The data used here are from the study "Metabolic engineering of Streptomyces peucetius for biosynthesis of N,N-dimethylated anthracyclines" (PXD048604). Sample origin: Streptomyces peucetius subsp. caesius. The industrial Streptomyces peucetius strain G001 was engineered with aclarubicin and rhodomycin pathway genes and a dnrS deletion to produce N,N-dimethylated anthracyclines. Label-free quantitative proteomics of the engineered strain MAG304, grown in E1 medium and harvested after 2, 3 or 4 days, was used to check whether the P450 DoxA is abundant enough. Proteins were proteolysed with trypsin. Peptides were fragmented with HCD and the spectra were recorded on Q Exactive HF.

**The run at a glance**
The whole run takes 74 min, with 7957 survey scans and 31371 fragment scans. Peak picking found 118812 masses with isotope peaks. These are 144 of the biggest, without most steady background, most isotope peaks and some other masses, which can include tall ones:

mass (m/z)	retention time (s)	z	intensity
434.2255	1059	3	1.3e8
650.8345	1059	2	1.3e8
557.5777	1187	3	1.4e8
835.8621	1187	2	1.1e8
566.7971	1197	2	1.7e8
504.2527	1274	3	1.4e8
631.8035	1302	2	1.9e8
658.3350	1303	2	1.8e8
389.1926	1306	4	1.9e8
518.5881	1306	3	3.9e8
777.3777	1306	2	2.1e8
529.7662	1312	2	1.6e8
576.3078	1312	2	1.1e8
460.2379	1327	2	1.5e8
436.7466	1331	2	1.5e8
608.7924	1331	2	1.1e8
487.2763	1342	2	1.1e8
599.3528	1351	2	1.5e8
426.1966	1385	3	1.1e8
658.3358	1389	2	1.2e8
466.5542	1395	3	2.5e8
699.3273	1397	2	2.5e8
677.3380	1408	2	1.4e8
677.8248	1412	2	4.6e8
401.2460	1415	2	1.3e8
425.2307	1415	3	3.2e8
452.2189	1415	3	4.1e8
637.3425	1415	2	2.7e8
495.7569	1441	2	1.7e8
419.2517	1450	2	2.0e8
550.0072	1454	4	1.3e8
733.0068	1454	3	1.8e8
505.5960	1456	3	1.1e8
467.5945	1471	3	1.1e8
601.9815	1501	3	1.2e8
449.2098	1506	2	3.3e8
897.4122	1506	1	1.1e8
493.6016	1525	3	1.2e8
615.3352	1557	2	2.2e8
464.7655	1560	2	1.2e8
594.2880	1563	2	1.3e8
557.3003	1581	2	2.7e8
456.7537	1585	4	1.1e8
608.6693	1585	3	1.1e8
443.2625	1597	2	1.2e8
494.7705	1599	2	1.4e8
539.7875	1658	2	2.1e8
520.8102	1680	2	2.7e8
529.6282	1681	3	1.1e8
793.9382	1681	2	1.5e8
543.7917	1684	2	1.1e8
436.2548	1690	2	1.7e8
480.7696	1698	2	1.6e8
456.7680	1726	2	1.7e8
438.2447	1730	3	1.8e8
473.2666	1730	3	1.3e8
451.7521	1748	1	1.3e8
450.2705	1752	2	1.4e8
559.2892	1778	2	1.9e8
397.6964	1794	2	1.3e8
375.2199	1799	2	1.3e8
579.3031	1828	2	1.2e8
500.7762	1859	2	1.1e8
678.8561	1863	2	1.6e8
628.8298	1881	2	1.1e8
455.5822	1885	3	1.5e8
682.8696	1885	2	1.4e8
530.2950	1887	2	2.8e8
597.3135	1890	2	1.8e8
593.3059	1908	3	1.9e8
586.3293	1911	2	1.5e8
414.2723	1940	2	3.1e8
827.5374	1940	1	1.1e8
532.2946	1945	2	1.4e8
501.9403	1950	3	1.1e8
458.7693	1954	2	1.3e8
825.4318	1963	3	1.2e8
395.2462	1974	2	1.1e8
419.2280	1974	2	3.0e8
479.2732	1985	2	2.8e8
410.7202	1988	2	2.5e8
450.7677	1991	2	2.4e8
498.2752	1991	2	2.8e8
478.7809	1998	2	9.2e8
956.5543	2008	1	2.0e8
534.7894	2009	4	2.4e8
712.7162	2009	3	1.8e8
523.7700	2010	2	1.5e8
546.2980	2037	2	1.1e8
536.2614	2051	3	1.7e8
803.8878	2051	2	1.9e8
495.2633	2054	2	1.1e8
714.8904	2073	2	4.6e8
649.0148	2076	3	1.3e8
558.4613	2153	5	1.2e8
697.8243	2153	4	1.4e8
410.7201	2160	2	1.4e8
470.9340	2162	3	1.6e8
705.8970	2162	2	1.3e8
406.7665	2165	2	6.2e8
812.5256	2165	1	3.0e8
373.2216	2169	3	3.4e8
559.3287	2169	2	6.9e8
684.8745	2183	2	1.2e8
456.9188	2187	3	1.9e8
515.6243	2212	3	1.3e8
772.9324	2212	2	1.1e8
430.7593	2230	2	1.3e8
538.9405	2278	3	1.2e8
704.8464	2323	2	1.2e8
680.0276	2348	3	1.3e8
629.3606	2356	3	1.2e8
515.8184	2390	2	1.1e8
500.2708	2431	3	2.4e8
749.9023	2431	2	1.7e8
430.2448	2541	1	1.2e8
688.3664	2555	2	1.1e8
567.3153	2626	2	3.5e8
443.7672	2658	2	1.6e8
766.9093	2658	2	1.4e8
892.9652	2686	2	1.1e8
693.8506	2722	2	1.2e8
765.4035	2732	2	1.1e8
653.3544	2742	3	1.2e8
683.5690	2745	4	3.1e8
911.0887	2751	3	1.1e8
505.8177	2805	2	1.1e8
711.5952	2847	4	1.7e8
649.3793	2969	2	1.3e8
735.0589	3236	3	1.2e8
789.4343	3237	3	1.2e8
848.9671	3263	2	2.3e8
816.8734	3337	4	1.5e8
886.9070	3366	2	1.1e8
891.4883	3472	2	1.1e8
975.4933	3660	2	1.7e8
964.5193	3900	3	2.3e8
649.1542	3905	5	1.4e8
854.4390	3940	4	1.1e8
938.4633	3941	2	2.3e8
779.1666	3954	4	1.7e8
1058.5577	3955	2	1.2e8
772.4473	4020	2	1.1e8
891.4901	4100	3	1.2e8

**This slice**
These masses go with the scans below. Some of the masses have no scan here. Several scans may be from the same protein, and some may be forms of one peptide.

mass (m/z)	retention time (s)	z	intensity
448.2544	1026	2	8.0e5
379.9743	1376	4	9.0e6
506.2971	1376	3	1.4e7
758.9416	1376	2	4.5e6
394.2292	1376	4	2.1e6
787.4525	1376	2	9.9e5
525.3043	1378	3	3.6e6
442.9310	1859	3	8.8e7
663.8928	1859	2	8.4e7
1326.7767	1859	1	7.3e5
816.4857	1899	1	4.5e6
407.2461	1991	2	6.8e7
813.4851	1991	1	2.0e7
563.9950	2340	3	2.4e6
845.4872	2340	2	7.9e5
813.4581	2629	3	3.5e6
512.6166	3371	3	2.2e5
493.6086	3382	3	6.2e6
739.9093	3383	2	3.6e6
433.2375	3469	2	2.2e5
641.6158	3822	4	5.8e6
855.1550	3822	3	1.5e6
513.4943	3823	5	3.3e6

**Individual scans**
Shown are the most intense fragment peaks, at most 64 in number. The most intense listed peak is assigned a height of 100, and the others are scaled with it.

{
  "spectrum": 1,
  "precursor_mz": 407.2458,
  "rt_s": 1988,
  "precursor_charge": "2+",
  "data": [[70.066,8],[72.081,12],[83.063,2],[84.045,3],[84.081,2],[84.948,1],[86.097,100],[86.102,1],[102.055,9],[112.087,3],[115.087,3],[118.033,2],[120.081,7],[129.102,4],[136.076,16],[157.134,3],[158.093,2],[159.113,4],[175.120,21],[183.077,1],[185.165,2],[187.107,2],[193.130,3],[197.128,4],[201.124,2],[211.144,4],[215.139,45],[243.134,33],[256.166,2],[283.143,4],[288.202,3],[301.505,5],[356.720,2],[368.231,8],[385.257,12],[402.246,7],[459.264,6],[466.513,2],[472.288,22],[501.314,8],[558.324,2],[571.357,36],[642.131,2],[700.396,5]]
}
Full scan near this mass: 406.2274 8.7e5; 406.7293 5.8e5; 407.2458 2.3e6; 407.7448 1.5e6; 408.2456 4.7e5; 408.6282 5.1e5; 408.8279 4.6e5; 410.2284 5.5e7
Possible sequences: {"LEVSPLR": "99%"}
Protein: Dihydrolipoamide acetyltransferase component of pyruvate dehydrogenase complex (sucB, A0ABY6I6W8)
Assigned peaks: 175.120 y(1); 288.202 y(2); 385.257 y(3); 472.288 y(4); 571.357 y(5); 700.396 y(6); 243.134 b(2); 158.093 y(1)-NH3; 368.231 y(3)-NH3; 215.139 a(2); 159.113 internal VS-CO; 187.107 internal VS; 211.144 internal PL; 70.066 imm. P; 72.081 imm. V; 84.045 imm. E-H2O; 86.097 imm. L/I; 102.055 imm. E; 112.087 imm. R-NH3

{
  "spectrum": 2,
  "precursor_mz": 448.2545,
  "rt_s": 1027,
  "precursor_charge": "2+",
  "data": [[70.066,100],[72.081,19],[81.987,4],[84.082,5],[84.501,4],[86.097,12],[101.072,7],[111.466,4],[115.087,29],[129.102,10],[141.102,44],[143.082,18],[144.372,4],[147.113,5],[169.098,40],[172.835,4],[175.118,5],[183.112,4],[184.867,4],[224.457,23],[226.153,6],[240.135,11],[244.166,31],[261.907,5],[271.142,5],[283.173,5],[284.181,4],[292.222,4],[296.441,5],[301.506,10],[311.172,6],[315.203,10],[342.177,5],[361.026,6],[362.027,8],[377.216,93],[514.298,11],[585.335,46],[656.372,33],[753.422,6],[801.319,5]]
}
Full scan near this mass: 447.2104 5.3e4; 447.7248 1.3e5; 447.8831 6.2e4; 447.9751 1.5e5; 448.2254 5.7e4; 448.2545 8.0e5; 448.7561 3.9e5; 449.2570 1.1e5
Possible sequences: {"AAPAAAQAPK": "99%"}
Protein: Dihydrolipoamide acetyltransferase component of pyruvate dehydrogenase complex (sucB, A0ABY6I6W8)
Assigned peaks: 147.113 y(1); 244.166 y(2); 315.203 y(3); 514.298 y(5); 585.335 y(6); 656.372 y(7); 753.422 y(8); 377.216 y(8)^2; 143.082 b(2); 240.135 b(3); 311.172 b(4); 129.102 y(1)-H2O; 226.153 y(2)-H2O; 115.087 a(2); 141.102 internal AP-CO; 169.098 internal AP; 271.142 internal AAQ; 342.177 internal AAAQ; 70.066 imm. P; 84.082 imm. K-NH3; 101.072 imm. Q

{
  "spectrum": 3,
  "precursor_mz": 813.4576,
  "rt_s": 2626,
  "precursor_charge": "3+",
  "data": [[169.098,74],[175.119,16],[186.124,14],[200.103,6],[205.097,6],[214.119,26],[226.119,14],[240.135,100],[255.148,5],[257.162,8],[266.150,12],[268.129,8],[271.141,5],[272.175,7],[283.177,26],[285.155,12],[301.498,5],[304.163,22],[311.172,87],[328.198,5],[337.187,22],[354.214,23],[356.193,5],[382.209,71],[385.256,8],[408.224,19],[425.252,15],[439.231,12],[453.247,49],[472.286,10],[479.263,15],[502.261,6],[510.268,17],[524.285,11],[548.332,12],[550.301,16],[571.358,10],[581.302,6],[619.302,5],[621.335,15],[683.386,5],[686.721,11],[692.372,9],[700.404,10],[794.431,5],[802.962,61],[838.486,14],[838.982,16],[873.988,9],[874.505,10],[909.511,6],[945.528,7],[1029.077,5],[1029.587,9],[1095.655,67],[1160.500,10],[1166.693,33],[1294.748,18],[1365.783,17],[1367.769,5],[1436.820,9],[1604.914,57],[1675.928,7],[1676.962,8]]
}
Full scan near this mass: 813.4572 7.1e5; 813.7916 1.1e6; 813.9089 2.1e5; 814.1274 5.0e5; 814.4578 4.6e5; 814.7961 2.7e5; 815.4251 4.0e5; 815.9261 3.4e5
Against scan 1, this peptide measures about 1624.87 Da heavier. Shared peaks include that scan's y(1), y(3), y(4), y(5) and y(6).
Possible sequences: {"AAAPAPAAAAAPAAAQAPK(+57.02)LEVSPLR": "70%", "anything else": "30%"}
Protein: Dihydrolipoamide acetyltransferase component of pyruvate dehydrogenase complex (sucB, A0ABY6I6W8), if the peptide is right
Assigned peaks: 175.119 y(1); 385.256 y(3); 472.286 y(4); 571.358 y(5); 700.404 y(6); 1095.655 y(9); 548.332 y(9)^2; 1166.693 y(10); 1294.748 y(11); 1365.783 y(12); 683.386 y(12)^2; 1436.820 y(13); 1604.914 y(15); 802.962 y(15)^2; 1675.928 y(16); 838.486 y(16)^2; 873.988 y(17)^2; 909.511 y(18)^2; 1029.077 y(21)^2; 214.119 b(3); 311.172 b(4); 382.209 b(5); 479.263 b(6); 550.301 b(7); 621.335 b(8); 692.372 b(9); 186.124 a(3); 283.177 a(4); 354.214 a(5); 169.098 internal AP; 200.103 internal AQ; 240.135 internal AAP; 266.150 internal PAP; 271.141 internal AAQ; 285.155 internal AAAA; 337.187 internal APAP; 408.224 internal PAPAA; 439.231 internal PAAAQ; 453.247 internal PAAAAA; 510.268 internal PAAAQA; 838.982 y(16)^2 M+1; 1029.587 y(21)^2 M+1

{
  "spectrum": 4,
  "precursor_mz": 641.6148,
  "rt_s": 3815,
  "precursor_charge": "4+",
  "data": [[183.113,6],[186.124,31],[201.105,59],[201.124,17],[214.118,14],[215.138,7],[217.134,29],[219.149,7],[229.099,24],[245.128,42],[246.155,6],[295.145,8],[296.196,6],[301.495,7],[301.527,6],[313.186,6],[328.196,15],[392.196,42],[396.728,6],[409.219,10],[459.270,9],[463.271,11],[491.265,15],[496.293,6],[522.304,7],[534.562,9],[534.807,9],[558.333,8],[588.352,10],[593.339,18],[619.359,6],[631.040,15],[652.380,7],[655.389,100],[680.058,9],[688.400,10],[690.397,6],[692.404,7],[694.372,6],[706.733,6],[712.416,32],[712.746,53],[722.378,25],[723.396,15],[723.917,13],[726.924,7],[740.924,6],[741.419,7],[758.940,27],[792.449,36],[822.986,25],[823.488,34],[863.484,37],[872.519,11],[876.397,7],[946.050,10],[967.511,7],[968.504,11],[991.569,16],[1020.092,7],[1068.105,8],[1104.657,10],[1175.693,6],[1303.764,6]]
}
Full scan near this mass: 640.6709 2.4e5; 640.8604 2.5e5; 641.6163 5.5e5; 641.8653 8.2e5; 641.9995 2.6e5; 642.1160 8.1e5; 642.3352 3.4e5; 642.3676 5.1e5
Possible sequences: {"LSPMPFFVKAAAQALKAHPVVNAR": "99%"}
Protein: Dihydrolipoamide acetyltransferase component of pyruvate dehydrogenase complex (sucB, A0ABY6I6W8)
Assigned peaks: 246.155 y(2); 459.270 y(4); 558.333 y(5); 655.389 y(6); 328.196 y(6)^2; 792.449 y(7); 396.728 y(7)^2; 863.484 y(8); 991.569 y(9); 496.293 y(9)^2; 1104.657 y(10); 1175.693 y(11); 588.352 y(11)^2; 1303.764 y(12); 652.380 y(12)^2; 758.940 y(15)^2; 822.986 y(16)^2; 872.519 y(17)^2; 946.050 y(18)^2; 631.040 y(18)^3; 680.058 y(19)^3; 1068.105 y(20)^2; 712.416 y(20)^3; 201.124 b(2); 183.113 b(2)-H2O; 186.124 internal VN-CO; 201.105 internal PM-CO; 214.118 internal VN; 217.134 internal PF-CO; 229.099 internal PM; 245.128 internal PF; 295.145 internal FF; 296.196 internal PVV; 313.186 internal QAL; 392.196 internal PFF; 491.265 internal PFFV; 522.304 internal FFVK; 619.359 internal PFFVK; 690.397 internal PFFVKA; 712.746 y(20)^3 M+1; 823.488 y(16)^2 M+1

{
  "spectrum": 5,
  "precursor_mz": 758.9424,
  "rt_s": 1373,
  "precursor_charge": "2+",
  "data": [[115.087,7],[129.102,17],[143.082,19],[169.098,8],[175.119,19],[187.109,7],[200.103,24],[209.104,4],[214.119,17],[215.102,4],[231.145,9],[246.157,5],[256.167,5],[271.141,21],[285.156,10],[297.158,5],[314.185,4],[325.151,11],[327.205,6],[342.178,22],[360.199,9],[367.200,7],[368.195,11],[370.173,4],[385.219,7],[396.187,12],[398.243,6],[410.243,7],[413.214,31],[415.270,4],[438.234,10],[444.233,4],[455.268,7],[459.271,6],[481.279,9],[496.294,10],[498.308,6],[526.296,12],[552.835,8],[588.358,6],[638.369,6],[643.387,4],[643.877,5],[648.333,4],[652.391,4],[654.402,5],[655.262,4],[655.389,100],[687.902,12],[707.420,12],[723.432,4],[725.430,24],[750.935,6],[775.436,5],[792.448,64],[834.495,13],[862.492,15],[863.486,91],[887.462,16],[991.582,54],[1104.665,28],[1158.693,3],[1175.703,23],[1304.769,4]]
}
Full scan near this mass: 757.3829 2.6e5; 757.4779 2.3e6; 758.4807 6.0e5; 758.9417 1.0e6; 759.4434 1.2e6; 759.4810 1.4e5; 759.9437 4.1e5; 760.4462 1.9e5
Relative to scan 4, the neutral mass is about 1046.56 Da lighter. The peaks in common include scan 4's y(7), y(8), y(9), y(9)^2, y(10), y(11), y(11)^2 and y(12)^2.
Possible sequences: {"AAAQALKAHPVVNAR": "99%"}
Protein: Dihydrolipoamide acetyltransferase component of pyruvate dehydrogenase complex (sucB, A0ABY6I6W8)
Assigned peaks: 175.119 y(1); 246.157 y(2); 360.199 y(3); 459.271 y(4); 655.389 y(6); 792.448 y(7); 863.486 y(8); 991.582 y(9); 496.294 y(9)^2; 1104.665 y(10); 552.835 y(10)^2; 1175.703 y(11); 588.358 y(11)^2; 652.391 y(12)^2; 687.902 y(13)^2; 143.082 b(2); 214.119 b(3); 342.178 b(4); 413.214 b(5); 526.296 b(6); 725.430 b(8); 862.492 b(9); 638.369 y(6)-NH3; 643.877 y(12)-NH3^2; 325.151 b(4)-NH3; 396.187 b(5)-NH3; 707.420 b(8)-H2O; 115.087 a(2); 314.185 a(4); 385.219 a(5); 498.308 a(6); 834.495 a(9); 200.103 internal AQ; 209.104 internal AH; 271.141 internal AAQ; 285.156 internal VNA; 410.243 internal PVVN; 481.279 internal PVVNA

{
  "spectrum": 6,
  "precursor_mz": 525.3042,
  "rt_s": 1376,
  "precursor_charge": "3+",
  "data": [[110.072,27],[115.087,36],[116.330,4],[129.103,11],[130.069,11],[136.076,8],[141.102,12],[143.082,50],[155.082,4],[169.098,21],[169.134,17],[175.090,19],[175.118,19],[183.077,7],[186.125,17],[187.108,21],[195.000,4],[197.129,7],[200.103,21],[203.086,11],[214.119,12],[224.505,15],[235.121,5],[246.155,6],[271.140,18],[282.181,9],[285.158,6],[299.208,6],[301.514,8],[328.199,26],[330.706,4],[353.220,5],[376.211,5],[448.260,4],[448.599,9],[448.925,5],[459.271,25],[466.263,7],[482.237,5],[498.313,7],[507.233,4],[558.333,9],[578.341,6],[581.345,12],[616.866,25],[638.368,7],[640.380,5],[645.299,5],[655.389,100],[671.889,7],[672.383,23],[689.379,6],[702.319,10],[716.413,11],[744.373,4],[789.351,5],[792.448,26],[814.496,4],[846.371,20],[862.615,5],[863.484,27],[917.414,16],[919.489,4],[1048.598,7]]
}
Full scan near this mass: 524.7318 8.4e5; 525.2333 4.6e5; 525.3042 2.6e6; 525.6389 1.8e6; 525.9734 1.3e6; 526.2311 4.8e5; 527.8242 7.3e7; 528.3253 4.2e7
Compared with scan 5, this peptide measures about 57.02 Da heavier. Recurring here: scan 5's b(2), b(3), y(1), y(2), y(4), y(6), y(7) and y(8). Shifted by that mass, divided by the ion's charge: scan 5's y(9) to 1048.598, y(10)^2 to 581.345, y(11)^2 to 616.866, y(13)^2 to 716.413.
Possible sequences: {"AAAQALK(+57.02)AHPVVNAR": "90%"}
Protein: Dihydrolipoamide acetyltransferase component of pyruvate dehydrogenase complex (sucB, A0ABY6I6W8)
Assigned peaks: 175.118 y(1); 246.155 y(2); 459.271 y(4); 558.333 y(5); 655.389 y(6); 328.199 y(6)^2; 792.448 y(7); 863.484 y(8); 1048.598 y(9); 581.345 y(10)^2; 616.866 y(11)^2; 716.413 y(13)^2; 143.082 b(2); 214.119 b(3); 638.368 y(6)-NH3; 672.383 y(12)-NH3^2; 115.087 a(2); 186.125 a(3); 169.134 internal PV-CO; 197.129 internal PV; 200.103 internal AQ; 235.121 internal HP; 271.140 internal AAQ; 285.158 internal VNA; 299.208 internal LK(+57.02); 110.072 imm. H

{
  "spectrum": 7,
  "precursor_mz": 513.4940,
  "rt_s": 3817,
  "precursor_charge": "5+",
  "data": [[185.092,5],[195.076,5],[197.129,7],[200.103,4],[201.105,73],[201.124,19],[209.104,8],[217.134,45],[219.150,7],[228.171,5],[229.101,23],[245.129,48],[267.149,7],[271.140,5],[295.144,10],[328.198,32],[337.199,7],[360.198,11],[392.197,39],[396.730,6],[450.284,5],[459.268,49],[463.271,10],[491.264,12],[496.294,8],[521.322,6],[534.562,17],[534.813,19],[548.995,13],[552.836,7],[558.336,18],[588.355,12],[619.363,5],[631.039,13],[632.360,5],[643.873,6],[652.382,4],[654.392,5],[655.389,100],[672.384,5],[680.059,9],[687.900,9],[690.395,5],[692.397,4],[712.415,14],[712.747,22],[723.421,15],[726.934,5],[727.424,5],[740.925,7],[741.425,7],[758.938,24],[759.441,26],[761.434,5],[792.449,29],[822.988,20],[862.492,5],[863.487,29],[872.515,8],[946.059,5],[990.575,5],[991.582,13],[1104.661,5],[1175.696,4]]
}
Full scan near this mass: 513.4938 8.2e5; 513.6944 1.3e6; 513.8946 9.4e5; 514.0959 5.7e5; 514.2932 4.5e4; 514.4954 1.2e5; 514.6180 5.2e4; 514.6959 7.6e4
The same neutral mass as scan 4, at another charge and at about the same time. The peaks in common include scan 4's y(12)^2, y(15)^2, y(16)^2, y(17)^2, y(18)^2, y(18)^3, y(19)^3 and y(20)^3.
Possible sequences: {"LSPMPFFVKAAAQALKAHPVVNAR": "99%"}
Protein: Dihydrolipoamide acetyltransferase component of pyruvate dehydrogenase complex (sucB, A0ABY6I6W8)
Assigned peaks: 360.198 y(3); 459.268 y(4); 558.336 y(5); 655.389 y(6); 328.198 y(6)^2; 792.449 y(7); 396.730 y(7)^2; 863.487 y(8); 991.582 y(9); 496.294 y(9)^2; 1104.661 y(10); 552.836 y(10)^2; 1175.696 y(11); 588.355 y(11)^2; 652.382 y(12)^2; 687.900 y(13)^2; 723.421 y(14)^2; 758.938 y(15)^2; 822.988 y(16)^2; 548.995 y(16)^3; 872.515 y(17)^2; 946.059 y(18)^2; 631.039 y(18)^3; 680.059 y(19)^3; 712.415 y(20)^3; 201.124 b(2); 643.873 y(12)-NH3^2; 185.092 internal SP; 197.129 internal PV; 200.103 internal AQ; 201.105 internal PM-CO; 209.104 internal AH; 217.134 internal PF-CO; 228.171 internal VK; 229.101 internal PM; 245.129 internal PF; 267.149 internal FF-CO; 271.140 internal AAQ; 295.144 internal FF; 337.199 internal KAH; 392.197 internal PFF; 450.284 internal LKAH; 491.264 internal PFFV; 619.363 internal PFFVK; 690.395 internal PFFVKA; 712.747 y(20)^3 M+1; 759.441 y(15)^2 M+1

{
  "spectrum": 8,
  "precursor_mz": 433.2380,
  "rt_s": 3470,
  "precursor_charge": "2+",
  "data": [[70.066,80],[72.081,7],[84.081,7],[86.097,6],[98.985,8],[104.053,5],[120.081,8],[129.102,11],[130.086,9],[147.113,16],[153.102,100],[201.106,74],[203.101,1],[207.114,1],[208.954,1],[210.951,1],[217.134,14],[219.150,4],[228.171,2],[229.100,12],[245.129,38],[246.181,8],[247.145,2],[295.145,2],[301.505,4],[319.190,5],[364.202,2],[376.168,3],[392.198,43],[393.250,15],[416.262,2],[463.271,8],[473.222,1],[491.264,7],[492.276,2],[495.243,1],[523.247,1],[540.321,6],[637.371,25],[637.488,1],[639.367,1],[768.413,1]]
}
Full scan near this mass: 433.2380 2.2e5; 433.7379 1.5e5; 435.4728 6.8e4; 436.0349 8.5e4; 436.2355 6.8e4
Possible sequences: {"PMPFFVK": "99%"}
Protein: Dihydrolipoamide acetyltransferase component of pyruvate dehydrogenase complex (sucB, A0ABY6I6W8)
Assigned peaks: 147.113 y(1); 246.181 y(2); 393.250 y(3); 540.321 y(4); 637.371 y(5); 319.190 y(5)^2; 768.413 y(6); 229.100 b(2); 473.222 b(4); 129.102 y(1)-H2O; 130.086 y(1)-NH3; 228.171 y(2)-H2O; 201.106 a(2); 217.134 internal PF-CO; 219.150 internal FV-CO; 245.129 internal PF; 247.145 internal FV; 295.145 internal FF; 376.168 internal MPF; 392.198 internal PFF; 491.264 internal PFFV; 70.066 imm. P; 72.081 imm. V; 84.081 imm. K-NH3; 104.053 imm. M; 120.081 imm. F

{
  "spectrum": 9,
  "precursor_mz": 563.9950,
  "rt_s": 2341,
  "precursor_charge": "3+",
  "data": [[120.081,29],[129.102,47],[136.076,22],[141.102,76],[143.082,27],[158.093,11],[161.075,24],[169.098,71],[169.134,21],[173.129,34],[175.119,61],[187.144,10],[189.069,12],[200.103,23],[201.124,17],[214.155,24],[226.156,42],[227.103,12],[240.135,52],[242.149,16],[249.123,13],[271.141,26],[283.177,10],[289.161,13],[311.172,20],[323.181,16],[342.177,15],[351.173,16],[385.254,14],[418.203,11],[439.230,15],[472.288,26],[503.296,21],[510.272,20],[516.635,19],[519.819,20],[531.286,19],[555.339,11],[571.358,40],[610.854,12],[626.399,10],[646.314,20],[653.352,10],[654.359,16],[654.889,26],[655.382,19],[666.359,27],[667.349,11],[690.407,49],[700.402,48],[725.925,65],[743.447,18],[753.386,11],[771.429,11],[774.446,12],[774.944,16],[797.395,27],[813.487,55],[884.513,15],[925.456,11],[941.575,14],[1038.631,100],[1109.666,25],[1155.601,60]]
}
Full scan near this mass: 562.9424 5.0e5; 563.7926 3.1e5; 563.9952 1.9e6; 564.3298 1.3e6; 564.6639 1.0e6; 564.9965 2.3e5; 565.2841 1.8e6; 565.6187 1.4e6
Against scan 2, this peptide measures about 794.47 Da heavier. Shared peaks include scan 2's b(2), b(3) and b(4). Moved by the same mass, divided by the ion's charge: scan 2's y(1) to 941.575 (y(8) here), y(2) to 1038.631 (y(9) here), y(3) to 1109.666 (y(10) here), y(8)^2 to 774.446 (y(15)^2 here).
Possible sequences: {"AAPAAAQAPKLEVSPLR": "99%"}
Protein: Dihydrolipoamide acetyltransferase component of pyruvate dehydrogenase complex (sucB, A0ABY6I6W8)
Assigned peaks: 175.119 y(1); 385.254 y(3); 472.288 y(4); 571.358 y(5); 700.402 y(6); 813.487 y(7); 941.575 y(8); 1038.631 y(9); 519.819 y(9)^2; 1109.666 y(10); 555.339 y(10)^2; 654.889 y(12)^2; 690.407 y(13)^2; 725.925 y(14)^2; 774.446 y(15)^2; 516.635 y(15)^3; 143.082 b(2); 240.135 b(3); 311.172 b(4); 158.093 y(1)-NH3; 610.854 y(11)-NH3^2; 283.177 a(4); 141.102 internal AP-CO; 169.098 internal AP; 200.103 internal AQ; 226.156 internal PK; 271.141 internal AAQ; 342.177 internal AAAQ; 439.230 internal PAAAQ; 510.272 internal PAAAQA; 774.944 y(15)^2 M+1

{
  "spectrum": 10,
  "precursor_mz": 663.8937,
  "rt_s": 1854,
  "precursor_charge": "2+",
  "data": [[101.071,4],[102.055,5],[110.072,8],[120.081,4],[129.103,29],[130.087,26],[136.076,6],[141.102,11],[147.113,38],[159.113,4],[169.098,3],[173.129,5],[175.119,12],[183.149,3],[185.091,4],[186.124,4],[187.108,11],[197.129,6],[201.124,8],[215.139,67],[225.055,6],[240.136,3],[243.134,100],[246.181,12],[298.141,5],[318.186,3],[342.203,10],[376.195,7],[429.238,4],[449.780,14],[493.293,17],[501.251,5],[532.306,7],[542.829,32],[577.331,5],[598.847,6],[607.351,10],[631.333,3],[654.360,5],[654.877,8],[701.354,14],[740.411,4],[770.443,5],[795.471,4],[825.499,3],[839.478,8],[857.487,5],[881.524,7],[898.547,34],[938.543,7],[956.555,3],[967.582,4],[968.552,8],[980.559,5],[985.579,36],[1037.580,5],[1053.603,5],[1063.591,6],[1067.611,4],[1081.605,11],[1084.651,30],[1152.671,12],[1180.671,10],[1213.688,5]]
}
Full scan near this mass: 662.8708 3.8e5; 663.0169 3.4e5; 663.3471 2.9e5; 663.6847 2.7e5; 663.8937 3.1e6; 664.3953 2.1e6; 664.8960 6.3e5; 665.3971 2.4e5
Relative to scan 1, the neutral mass is about 513.30 Da heavier. Recurring here: that scan's b(2). Moved by the same mass: scan 1's y(3) to 898.547 (y(8) here), y(4) to 985.579 (y(9) here), y(5) to 1084.651 (y(10) here), y(6) to 1213.688 (y(11) here).
Possible sequences: {"LEVSPLRGQTVK": "99%"}
Protein: Dihydrolipoamide acetyltransferase component of pyruvate dehydrogenase complex (sucB, A0ABY6I6W8)
Assigned peaks: 147.113 y(1); 246.181 y(2); 532.306 y(5); 898.547 y(8); 449.780 y(8)^2; 985.579 y(9); 493.293 y(9)^2; 1084.651 y(10); 542.829 y(10)^2; 1213.688 y(11); 607.351 y(11)^2; 243.134 b(2); 342.203 b(3); 429.238 b(4); 795.471 b(7); 980.559 b(9); 1081.605 b(10); 1180.671 b(11); 129.103 y(1)-H2O; 130.087 y(1)-NH3; 881.524 y(8)-NH3; 967.582 y(9)-H2O; 968.552 y(9)-NH3; 1067.611 y(10)-NH3; 1063.591 b(10)-H2O; 215.139 a(2); 1053.603 a(10); 1152.671 a(11); 159.113 internal VS-CO; 169.098 internal VS-H2O; 173.129 internal TV-CO; 185.091 internal SP; 187.108 internal VS; 201.124 internal TV; 101.071 imm. Q; 102.055 imm. E

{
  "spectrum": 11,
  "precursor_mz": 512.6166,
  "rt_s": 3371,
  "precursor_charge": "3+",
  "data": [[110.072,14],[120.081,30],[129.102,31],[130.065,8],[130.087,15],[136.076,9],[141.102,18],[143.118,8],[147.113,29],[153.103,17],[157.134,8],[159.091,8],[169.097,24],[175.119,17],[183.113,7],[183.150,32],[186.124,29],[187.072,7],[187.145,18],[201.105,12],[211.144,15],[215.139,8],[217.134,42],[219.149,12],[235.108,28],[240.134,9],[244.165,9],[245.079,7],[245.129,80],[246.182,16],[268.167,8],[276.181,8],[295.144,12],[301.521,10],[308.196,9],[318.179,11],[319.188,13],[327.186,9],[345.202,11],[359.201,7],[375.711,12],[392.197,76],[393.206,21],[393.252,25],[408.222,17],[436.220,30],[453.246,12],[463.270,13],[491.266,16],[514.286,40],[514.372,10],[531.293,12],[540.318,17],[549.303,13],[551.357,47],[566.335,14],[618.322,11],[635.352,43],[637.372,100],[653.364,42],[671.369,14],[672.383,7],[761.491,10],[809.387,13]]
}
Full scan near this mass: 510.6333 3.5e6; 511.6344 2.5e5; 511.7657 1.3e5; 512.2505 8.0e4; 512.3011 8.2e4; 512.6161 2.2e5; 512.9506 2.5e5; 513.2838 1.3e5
Possible sequences: {"EGVK(+57.02)LSPMPFFVK": "40%", "(+57.02)-EGVKLSPMPFFVK": "30%", "anything else": "30%"}
Same sequence; the site is what is uncertain.
Protein: Dihydrolipoamide acetyltransferase component of pyruvate dehydrogenase complex (sucB, A0ABY6I6W8), if the peptide is right
Assigned peaks, taking the likeliest candidate: 147.113 y(1); 246.182 y(2); 393.252 y(3); 540.318 y(4); 637.372 y(5); 319.188 y(5)^2; 187.072 b(2); 671.369 b(6); 129.102 y(1)-H2O; 130.087 y(1)-NH3; 453.246 b(4)-H2O; 566.335 b(5)-H2O; 653.364 b(6)-H2O; 327.186 b(6)-H2O^2; 375.711 b(7)-H2O^2; 392.197 internal PFF; 491.266 internal PFFV; 120.081 imm. F

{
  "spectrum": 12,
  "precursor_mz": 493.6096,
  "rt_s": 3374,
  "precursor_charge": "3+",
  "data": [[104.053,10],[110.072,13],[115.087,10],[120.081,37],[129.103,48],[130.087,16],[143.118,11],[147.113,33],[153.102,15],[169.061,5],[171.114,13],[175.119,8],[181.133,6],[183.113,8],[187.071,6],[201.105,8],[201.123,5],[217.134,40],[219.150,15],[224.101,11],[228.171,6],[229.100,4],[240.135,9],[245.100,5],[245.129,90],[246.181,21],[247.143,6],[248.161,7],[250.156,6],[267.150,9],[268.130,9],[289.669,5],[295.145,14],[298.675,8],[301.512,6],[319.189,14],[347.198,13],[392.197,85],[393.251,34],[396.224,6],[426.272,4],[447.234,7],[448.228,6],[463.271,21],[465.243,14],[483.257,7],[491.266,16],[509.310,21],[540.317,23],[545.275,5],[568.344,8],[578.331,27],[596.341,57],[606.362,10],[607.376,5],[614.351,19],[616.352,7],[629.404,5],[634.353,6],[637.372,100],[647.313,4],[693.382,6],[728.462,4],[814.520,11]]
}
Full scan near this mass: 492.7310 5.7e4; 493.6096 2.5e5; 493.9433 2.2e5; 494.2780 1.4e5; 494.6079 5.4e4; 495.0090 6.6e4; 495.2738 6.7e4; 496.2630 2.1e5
Relative to scan 8, this peptide measures about 613.35 Da heavier. The peaks in common include that scan's y(1), y(2), y(3), y(4), y(5) and y(5)^2.
Possible sequences: {"EGVKLSPMPFFVK": "99%"}
Protein: Dihydrolipoamide acetyltransferase component of pyruvate dehydrogenase complex (sucB, A0ABY6I6W8)
Assigned peaks: 147.113 y(1); 246.181 y(2); 393.251 y(3); 540.317 y(4); 637.372 y(5); 319.189 y(5)^2; 187.071 b(2); 614.351 b(6); 129.103 y(1)-H2O; 130.087 y(1)-NH3; 228.171 y(2)-H2O; 169.061 b(2)-H2O; 268.130 b(3)-H2O; 396.224 b(4)-H2O; 509.310 b(5)-H2O; 596.341 b(6)-H2O; 298.675 b(6)-H2O^2; 347.198 b(7)-H2O^2; 183.113 internal LS-H2O; 201.105 internal PM-CO; 201.123 internal LS; 217.134 internal PF-CO; 219.150 internal FV-CO; 229.100 internal PM; 245.129 internal PF; 247.143 internal FV; 267.150 internal FF-CO; 295.145 internal FF; 392.197 internal PFF; 426.272 internal KLSP; 491.266 internal PFFV; 104.053 imm. M; 120.081 imm. F

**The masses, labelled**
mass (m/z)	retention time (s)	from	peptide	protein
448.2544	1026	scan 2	AAPAAAQAPK	sucB
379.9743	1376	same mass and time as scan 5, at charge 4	AAAQALKAHPVVNAR	sucB
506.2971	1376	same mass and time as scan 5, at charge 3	AAAQALKAHPVVNAR	sucB
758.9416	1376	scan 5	AAAQALKAHPVVNAR	sucB
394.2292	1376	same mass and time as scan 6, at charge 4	AAAQALK(+57.02)AHPVVNAR	sucB
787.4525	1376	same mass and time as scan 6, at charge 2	AAAQALK(+57.02)AHPVVNAR	sucB
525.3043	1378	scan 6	AAAQALK(+57.02)AHPVVNAR	sucB
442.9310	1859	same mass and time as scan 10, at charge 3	LEVSPLRGQTVK	sucB
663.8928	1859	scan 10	LEVSPLRGQTVK	sucB
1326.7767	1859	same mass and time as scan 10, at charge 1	LEVSPLRGQTVK	sucB
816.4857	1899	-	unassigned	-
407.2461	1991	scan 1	LEVSPLR	sucB
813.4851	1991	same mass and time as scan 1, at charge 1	LEVSPLR	sucB
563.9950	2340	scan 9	AAPAAAQAPKLEVSPLR	sucB
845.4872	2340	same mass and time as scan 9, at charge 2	AAPAAAQAPKLEVSPLR	sucB
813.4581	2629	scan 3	AAAPAPAAAAAPAAAQAPK(+57.02)LEVSPLR (uncertain)	sucB, if the peptide is right
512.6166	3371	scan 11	EGVK(+57.02)LSPMPFFVK (only a guess)	sucB, if the peptide is right
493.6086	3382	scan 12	EGVKLSPMPFFVK	sucB
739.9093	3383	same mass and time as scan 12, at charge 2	EGVKLSPMPFFVK	sucB
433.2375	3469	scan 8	PMPFFVK	sucB
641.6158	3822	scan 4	LSPMPFFVKAAAQALKAHPVVNAR	sucB
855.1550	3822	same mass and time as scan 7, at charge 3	LSPMPFFVKAAAQALKAHPVVNAR	sucB
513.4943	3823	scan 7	LSPMPFFVKAAAQALKAHPVVNAR	sucB

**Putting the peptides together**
- Scans 1, 2, 4, 5, 6, 7, 8, 9, 10 and 12: 8 peptides of Dihydrolipoamide acetyltransferase component of pyruvate dehydrogenase complex (sucB, A0ABY6I6W8). These scans cover residues 353-374 and 422-449 of its 607 residues. Scans 3 and 11 may belong here too.